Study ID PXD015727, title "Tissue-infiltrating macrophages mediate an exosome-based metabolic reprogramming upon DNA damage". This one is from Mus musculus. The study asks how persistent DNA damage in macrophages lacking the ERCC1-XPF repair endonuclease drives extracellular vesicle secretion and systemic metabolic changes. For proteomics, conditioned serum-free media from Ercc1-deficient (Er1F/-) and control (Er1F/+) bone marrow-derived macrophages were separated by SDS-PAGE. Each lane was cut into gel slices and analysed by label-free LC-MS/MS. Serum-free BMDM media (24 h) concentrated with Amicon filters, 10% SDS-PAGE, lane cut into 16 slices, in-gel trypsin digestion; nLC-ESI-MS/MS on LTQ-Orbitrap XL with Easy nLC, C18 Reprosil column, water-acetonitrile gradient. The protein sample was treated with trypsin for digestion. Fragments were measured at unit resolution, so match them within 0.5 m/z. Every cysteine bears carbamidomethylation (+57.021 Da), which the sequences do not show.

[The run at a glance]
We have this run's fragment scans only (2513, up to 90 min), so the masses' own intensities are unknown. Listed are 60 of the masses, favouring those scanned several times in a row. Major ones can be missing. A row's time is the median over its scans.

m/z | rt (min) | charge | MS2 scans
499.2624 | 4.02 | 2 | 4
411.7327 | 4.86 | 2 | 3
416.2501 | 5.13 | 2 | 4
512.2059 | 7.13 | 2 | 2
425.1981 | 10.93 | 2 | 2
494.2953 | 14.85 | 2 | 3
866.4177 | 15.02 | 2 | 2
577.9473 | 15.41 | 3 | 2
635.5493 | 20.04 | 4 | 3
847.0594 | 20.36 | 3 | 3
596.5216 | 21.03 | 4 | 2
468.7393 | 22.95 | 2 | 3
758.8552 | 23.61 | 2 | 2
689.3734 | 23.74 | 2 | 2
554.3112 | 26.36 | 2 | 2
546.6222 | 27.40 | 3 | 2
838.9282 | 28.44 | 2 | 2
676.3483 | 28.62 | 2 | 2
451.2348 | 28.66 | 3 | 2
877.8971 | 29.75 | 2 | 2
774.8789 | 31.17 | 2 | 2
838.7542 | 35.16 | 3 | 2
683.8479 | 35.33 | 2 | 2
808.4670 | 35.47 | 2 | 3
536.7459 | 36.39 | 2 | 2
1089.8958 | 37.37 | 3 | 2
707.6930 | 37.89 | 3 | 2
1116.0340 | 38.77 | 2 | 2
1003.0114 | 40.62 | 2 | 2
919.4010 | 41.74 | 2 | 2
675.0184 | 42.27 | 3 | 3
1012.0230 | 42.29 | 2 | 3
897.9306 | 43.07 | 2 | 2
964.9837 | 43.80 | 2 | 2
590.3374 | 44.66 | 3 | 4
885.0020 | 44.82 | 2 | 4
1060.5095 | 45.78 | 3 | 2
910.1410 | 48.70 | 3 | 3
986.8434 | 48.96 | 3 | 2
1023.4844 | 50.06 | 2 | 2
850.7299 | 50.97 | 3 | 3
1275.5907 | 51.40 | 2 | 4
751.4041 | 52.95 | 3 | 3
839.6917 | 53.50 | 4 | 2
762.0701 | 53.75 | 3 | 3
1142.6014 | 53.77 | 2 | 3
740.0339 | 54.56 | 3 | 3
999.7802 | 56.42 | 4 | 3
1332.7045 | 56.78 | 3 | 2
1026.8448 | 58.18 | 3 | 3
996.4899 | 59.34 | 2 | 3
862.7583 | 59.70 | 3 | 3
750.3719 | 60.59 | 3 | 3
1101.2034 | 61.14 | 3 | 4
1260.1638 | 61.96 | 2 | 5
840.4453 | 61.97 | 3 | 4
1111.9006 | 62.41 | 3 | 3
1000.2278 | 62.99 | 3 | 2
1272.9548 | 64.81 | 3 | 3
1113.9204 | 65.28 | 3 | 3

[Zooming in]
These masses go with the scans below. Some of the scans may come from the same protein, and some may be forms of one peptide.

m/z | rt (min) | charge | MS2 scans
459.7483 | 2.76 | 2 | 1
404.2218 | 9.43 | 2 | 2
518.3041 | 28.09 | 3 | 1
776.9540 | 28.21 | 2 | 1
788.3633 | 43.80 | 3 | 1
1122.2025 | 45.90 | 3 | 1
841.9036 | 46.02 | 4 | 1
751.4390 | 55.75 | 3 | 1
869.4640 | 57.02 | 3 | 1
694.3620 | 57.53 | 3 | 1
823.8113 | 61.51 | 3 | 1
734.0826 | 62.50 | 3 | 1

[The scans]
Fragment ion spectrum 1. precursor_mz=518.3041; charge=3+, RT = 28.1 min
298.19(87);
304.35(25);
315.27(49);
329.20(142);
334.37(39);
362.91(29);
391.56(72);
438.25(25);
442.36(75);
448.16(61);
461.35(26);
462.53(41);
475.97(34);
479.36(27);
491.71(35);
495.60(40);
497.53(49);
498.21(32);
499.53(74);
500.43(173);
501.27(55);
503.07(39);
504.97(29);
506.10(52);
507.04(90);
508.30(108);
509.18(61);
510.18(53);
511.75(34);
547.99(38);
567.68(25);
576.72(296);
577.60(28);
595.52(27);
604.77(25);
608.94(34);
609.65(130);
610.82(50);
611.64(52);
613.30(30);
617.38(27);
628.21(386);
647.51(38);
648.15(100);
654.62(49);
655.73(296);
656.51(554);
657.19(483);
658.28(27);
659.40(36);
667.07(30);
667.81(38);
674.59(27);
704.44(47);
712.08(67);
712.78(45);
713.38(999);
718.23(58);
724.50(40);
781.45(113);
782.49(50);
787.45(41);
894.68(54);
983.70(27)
Putative peptide: KLCGTVLGGPKLPGR - very high, 99%
From: Cathepsin B (Ctsb, P10605)
Interpreted peaks:
329.20: y_3
442.36: y_4
724.50: y_7
781.45: y_8
894.68: y_9
576.72: y_12 2+
656.51: y_13 2+
713.38: y_14 2+
659.40: b_6
983.70: b_10
782.49: y_8 M+1

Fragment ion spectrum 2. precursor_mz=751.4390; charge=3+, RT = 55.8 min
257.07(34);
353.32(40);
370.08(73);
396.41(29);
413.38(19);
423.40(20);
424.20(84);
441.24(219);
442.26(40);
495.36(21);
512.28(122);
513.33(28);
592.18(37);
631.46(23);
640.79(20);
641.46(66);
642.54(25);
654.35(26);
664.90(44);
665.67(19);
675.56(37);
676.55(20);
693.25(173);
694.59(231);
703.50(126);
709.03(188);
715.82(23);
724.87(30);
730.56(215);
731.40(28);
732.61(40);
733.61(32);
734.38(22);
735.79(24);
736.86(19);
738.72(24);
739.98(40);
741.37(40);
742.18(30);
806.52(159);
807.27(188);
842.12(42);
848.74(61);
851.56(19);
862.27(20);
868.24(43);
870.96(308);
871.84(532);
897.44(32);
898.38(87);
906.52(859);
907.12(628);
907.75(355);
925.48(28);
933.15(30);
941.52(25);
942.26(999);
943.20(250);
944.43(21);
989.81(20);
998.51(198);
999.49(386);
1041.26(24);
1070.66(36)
Putative peptide: GAQLAAENLGISLASLLLNKGAK - high, 90%
From: Porphobilinogen deaminase (Hmbs, P22907)
Interpreted peaks:
693.25: y_14 2+
806.52: y_16 2+
870.96: y_17 2+
906.52: y_18 2+
942.26: y_19 2+
998.51: y_20 2+
709.03: y_21 3+
370.08: b_4
441.24: b_5
512.28: b_6
641.46: b_7
424.20: b_5-NH3
442.26: b_5 M+1
513.33: b_6 M+1
642.54: b_7 M+1

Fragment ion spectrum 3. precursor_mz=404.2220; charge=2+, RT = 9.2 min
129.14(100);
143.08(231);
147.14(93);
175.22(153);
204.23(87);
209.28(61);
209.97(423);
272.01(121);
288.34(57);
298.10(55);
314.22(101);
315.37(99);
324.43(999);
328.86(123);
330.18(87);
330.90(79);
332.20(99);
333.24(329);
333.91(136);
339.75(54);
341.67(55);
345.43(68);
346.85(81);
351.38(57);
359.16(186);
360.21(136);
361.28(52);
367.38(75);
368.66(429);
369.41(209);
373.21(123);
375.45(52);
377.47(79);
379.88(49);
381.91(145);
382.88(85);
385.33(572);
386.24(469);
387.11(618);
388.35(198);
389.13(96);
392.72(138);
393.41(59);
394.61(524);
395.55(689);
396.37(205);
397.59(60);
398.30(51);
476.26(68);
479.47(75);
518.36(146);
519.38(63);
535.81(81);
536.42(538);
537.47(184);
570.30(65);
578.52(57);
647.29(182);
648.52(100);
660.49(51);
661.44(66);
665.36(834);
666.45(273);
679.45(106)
Putative peptide: AAEGFKGK - very high, 99%
From: Protein disulfide-isomerase (P4hb, P09103)
Interpreted peaks:
147.14: y_1
204.23: y_2
332.20: y_3
479.47: y_4
536.42: y_5
665.36: y_6
333.24: y_6 2+
368.66: y_7 2+
143.08: b_2
272.01: b_3
476.26: b_5
661.44: b_7
129.14: y_1-H2O
314.22: y_3-H2O
395.55: precursor-H2O 2+
537.47: y_5 M+1
666.45: y_6 M+1

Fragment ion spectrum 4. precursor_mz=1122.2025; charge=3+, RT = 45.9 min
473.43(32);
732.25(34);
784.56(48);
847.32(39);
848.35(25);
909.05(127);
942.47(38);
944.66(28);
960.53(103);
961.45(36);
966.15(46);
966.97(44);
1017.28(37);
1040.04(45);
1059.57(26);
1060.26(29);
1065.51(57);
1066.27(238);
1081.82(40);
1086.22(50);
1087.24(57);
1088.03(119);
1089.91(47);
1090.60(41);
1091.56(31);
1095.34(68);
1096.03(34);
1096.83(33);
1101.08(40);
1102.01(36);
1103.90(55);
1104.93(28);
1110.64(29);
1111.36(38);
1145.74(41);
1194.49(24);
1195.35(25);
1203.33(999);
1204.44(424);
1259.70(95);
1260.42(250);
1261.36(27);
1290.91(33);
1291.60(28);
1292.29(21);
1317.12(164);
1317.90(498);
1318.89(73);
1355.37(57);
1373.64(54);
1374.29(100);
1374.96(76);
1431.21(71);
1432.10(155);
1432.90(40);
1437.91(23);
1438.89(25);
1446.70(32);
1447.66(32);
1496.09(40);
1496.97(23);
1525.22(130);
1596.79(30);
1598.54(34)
Putative peptide: VAFGEDIDLPETFDAREQWSNCPTIGQIR - high, 90%
From: Cathepsin B (Ctsb, P10605)
Interpreted peaks:
473.43: y_4
784.56: y_7
966.15: y_16 2+
1203.33: y_20 2+
1259.70: y_21 2+
1317.12: y_22 2+
1373.64: y_23 2+
1431.21: y_24 2+
732.25: b_7
847.32: b_8
960.53: b_9
1110.64: b_19 2+
1446.70: b_25 2+
942.47: b_9-H2O
848.35: b_8 M+1
961.45: b_9 M+1

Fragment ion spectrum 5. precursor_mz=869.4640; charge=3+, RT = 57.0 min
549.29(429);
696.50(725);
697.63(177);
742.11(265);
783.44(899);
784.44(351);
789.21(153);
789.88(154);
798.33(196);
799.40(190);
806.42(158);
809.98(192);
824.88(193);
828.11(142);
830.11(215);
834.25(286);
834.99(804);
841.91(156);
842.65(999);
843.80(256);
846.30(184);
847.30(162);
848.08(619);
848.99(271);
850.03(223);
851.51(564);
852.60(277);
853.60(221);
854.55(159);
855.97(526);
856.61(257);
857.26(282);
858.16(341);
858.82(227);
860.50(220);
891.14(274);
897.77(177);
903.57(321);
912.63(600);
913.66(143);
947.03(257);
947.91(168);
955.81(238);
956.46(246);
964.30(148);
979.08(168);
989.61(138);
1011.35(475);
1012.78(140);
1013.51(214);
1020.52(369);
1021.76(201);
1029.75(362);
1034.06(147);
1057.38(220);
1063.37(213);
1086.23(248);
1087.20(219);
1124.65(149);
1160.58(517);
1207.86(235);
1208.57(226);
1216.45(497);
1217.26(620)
Putative peptide: KIENLEALTELEVLDISFNM[Oxidation]LR - very high, 99%
From: Protein phosphatase 1 regulatory subunit 7 (Ppp1r7, Q3UM45)
Interpreted peaks:
549.29: y_4
696.50: y_5
783.44: y_6
1011.35: y_8
1124.65: y_9
1012.78: b_9
742.11: b_13 2+
855.97: b_15 2+
912.63: b_16 2+
1029.75: b_18 2+
1160.58: b_20 2+
1216.45: b_21 2+
697.63: y_5 M+1
784.44: y_6 M+1

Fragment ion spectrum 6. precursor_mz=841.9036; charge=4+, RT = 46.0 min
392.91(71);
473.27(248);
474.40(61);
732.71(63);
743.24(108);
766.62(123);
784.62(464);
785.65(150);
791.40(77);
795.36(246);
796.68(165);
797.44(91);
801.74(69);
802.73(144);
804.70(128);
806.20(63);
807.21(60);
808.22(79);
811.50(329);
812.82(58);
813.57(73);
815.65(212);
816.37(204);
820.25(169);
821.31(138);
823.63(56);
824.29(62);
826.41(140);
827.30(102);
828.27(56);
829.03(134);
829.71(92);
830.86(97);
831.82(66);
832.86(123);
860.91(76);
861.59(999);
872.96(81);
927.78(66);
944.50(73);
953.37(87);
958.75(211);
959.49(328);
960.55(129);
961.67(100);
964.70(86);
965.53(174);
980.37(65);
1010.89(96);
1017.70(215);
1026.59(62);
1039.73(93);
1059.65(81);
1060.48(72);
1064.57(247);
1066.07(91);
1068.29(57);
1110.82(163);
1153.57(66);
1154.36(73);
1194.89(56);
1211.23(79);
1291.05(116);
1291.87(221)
Same neutral mass as scan 4, at another charge and at about the same time. Recurring here: that scan's b_19 2+, y_4 and y_7.
Putative peptide: VAFGEDIDLPETFDAREQWSNCPTIGQIR - high, 90%
From: Cathepsin B (Ctsb, P10605)
Interpreted peaks:
473.27: y_4
784.62: y_7
392.91: y_7 2+
872.96: y_14 2+
1039.73: y_17 2+
953.37: b_17 2+
1017.70: b_18 2+
1110.82: b_19 2+
1211.23: b_21 2+
1291.05: b_22 2+
766.62: b_14-H2O 2+ or y_7-H2O
474.40: y_4 M+1
785.65: y_7 M+1

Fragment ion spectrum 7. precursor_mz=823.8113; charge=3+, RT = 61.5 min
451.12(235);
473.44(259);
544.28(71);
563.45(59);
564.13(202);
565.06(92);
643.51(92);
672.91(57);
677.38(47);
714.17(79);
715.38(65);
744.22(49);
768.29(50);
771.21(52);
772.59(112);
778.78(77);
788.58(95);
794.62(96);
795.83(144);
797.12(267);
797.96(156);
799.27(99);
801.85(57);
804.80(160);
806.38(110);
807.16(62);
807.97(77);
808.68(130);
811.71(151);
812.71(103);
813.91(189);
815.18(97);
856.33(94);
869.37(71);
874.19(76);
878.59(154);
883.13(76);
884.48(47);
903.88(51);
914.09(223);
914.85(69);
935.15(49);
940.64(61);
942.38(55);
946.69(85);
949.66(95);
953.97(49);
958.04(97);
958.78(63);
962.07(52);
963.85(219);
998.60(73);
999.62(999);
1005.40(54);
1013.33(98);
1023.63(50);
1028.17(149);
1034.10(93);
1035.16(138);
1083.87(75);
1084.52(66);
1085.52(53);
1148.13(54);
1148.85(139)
Putative peptide: LRKLDELQEFSAIVLAVAGLQR - high, 90%
From: Porphobilinogen deaminase (Hmbs, P22907)
Interpreted peaks:
473.44: y_4
544.28: y_5
643.51: y_6
672.91: y_13 2+
772.59: b_13 2+
878.59: b_15 2+
963.85: b_17 2+
1148.13: b_21 2+

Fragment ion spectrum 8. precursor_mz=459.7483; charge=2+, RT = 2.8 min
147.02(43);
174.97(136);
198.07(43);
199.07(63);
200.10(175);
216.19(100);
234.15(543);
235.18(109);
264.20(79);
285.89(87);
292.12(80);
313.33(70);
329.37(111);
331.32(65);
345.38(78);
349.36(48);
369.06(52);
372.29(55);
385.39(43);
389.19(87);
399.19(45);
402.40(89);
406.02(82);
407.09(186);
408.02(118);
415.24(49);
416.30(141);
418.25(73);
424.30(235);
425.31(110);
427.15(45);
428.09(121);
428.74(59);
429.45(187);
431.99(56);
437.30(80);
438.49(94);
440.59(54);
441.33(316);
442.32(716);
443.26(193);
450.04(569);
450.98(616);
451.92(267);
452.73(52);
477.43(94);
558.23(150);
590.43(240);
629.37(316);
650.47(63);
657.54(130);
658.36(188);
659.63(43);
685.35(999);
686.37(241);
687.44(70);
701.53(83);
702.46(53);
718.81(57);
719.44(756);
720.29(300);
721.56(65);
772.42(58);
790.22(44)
Putative peptide: AKELQDSK - very high, 99%
From: TBC1 domain family member 13 (Tbc1d13, Q8R3D1)
Interpreted peaks:
147.02: y_1
234.15: y_2
349.36: y_3
477.43: y_4
590.43: y_5
719.44: y_6
200.10: b_2
329.37: b_3
442.32: b_4
285.89: b_5 2+
685.35: b_6
772.42: b_7
216.19: y_2-H2O
331.32: y_3-H2O
424.30: b_4-H2O or y_7 2+
450.98: precursor-H2O 2+
443.26: b_4 M+1
686.37: b_6 M+1
720.29: y_6 M+1

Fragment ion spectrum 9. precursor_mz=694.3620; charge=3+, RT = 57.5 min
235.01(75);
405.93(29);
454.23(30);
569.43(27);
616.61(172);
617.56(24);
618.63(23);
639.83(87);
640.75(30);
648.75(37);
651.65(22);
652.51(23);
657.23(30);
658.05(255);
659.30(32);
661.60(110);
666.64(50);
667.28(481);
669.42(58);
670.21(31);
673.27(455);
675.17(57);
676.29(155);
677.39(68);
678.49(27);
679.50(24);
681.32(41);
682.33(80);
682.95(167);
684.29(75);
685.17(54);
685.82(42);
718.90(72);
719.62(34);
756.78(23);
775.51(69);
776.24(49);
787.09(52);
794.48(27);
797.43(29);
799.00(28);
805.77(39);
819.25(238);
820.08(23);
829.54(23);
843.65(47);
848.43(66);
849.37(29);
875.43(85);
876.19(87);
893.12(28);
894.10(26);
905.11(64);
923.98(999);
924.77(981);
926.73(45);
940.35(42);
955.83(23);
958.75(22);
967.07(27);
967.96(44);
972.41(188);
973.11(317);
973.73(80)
Putative peptide: M[Oxidation]SPLSIVTVLVDKIDM[Oxidation]CK - very high, 99%
From: Acyl-coenzyme A thioesterase 9, mitochondrial (Acot9, Q9R0X4)
Interpreted peaks:
454.23: y_3
682.33: y_5
669.42: y_11 2+
718.90: y_12 2+
775.51: y_13 2+
819.25: y_14 2+
875.43: y_15 2+
923.98: y_16 2+
616.61: y_16 3+
235.01: b_2

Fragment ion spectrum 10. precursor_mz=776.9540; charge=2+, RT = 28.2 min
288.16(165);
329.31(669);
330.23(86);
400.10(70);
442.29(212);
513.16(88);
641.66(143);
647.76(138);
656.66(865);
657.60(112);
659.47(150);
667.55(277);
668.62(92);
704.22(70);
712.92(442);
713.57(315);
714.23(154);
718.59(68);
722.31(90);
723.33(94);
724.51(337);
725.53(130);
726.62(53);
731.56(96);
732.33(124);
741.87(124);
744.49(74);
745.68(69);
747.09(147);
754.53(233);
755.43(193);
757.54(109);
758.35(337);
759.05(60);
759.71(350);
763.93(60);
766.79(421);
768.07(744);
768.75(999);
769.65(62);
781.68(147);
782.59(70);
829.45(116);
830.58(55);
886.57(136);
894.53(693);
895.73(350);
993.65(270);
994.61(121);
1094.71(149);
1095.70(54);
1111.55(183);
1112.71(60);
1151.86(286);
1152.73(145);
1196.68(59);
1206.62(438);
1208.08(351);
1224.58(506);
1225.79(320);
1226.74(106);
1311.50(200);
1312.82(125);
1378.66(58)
Same neutral mass as scan 1, in a different charge state and at about the same time. The peaks in common include scan 1's b_6, y_3, y_7, y_8, y_9, y_13 2+ and y_14 2+.
Putative peptide: KLCGTVLGGPKLPGR - very high, 99%
From: Cathepsin B (Ctsb, P10605)
Interpreted peaks:
329.31: y_3
667.55: y_6
724.51: y_7
781.68: y_8
894.53: y_9
993.65: y_10
1094.71: y_11
1151.86: y_12
1311.50: y_13
656.66: y_13 2+
712.92: y_14 2+
659.47: b_6
829.45: b_8
886.57: b_9
1111.55: b_11
1224.58: b_12
1378.66: b_14
754.53: b_7-H2O
744.49: a_7
1196.68: a_12
442.29: y_4 or b_4-NH3
768.07: precursor-H2O 2+
668.62: y_6 M+1
725.53: y_7 M+1
782.59: y_8 M+1
830.58: b_8 M+1
895.73: y_9 M+1
994.61: y_10 M+1
1095.70: y_11 M+1
1112.71: b_11 M+1
1152.73: y_12 M+1

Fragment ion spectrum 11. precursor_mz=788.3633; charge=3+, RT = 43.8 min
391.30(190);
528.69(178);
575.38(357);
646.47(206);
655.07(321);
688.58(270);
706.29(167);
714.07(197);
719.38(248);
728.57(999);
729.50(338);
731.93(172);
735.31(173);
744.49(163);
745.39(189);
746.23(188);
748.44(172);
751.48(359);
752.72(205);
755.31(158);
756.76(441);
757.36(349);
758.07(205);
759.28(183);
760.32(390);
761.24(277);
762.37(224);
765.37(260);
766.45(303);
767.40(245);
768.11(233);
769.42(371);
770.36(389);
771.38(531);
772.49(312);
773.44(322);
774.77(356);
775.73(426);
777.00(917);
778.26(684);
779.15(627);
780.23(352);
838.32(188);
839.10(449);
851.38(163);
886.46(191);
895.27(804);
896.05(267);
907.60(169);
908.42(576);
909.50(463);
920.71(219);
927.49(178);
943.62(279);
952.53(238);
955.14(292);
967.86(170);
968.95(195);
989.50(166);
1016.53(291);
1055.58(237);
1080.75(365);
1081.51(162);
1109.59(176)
Putative peptide: QFRDPEYGEWFGYLNQEGK - high, 90%
From: N-acylglucosamine 2-epimerase (Renbp, P82343)
Interpreted peaks:
575.38: y_5
688.58: y_6
851.38: y_7
908.42: y_8
1055.58: y_9
528.69: y_9 2+
773.44: b_6
655.07: b_10 2+
728.57: b_11 2+
756.76: b_12 2+
838.32: b_13 2+
895.27: b_14 2+
1080.75: b_17 2+
719.38: b_11-H2O 2+

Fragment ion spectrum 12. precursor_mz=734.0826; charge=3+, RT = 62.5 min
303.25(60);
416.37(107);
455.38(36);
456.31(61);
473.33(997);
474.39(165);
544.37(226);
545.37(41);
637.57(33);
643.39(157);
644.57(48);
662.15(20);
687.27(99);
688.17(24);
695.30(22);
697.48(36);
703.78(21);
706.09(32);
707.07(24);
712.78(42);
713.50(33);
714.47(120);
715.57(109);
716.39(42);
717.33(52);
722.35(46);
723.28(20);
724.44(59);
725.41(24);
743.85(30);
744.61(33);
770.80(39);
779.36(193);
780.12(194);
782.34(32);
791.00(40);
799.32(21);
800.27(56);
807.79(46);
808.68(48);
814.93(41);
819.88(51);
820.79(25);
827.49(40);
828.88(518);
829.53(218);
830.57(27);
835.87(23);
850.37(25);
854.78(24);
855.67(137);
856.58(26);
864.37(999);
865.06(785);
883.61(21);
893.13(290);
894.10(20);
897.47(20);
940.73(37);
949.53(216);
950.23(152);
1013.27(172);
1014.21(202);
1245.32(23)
Relative to scan 7, this peptide measures about 269.19 Da lighter. Recurring here: that scan's y_4, y_5 and y_6. Shifted by that mass, divided by the ion's charge: scan 7's b_15 2+ to 743.85 (b_13 2+ here), b_17 2+ to 828.88 (b_15 2+ here).
Putative peptide: KLDELQEFSAIVLAVAGLQR - very high, 99%
From: Porphobilinogen deaminase (Hmbs, P22907)
Interpreted peaks:
303.25: y_2
416.37: y_3
473.33: y_4
544.37: y_5
643.39: y_6
714.47: y_7
827.49: y_8
687.27: b_12 2+
743.85: b_13 2+
779.36: b_14 2+
828.88: b_15 2+
864.37: b_16 2+
893.13: b_17 2+
949.53: b_18 2+
456.31: y_4-NH3
697.48: y_7-NH3
855.67: b_16-H2O 2+
474.39: y_4 M+1
545.37: y_5 M+1
644.57: y_6 M+1

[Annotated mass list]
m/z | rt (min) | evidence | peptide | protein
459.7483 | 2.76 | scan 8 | AKELQDSK | Tbc1d13
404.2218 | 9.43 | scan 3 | AAEGFKGK | P4hb
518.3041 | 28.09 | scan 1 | KLCGTVLGGPKLPGR | Ctsb
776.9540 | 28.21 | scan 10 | KLCGTVLGGPKLPGR | Ctsb
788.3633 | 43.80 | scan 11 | QFRDPEYGEWFGYLNQEGK | Renbp
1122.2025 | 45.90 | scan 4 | VAFGEDIDLPETFDAREQWSNCPTIGQIR | Ctsb
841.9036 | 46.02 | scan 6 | VAFGEDIDLPETFDAREQWSNCPTIGQIR | Ctsb
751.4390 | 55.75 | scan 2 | GAQLAAENLGISLASLLLNKGAK | Hmbs
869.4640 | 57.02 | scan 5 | KIENLEALTELEVLDISFNM[Oxidation]LR | Ppp1r7
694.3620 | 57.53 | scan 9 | M[Oxidation]SPLSIVTVLVDKIDM[Oxidation]CK | Acot9
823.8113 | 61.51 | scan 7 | LRKLDELQEFSAIVLAVAGLQR | Hmbs
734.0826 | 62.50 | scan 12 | KLDELQEFSAIVLAVAGLQR | Hmbs

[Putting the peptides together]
- Scans 1, 4, 6 and 10: 2 peptides of Cathepsin B (Ctsb, P10605). These scans cover residues 57-100 of its 339 residues.
- Scans 2, 7 and 12: 3 peptides of Porphobilinogen deaminase (Hmbs, P22907). These scans cover residues 174-195 and 326-348 of its 361 residues.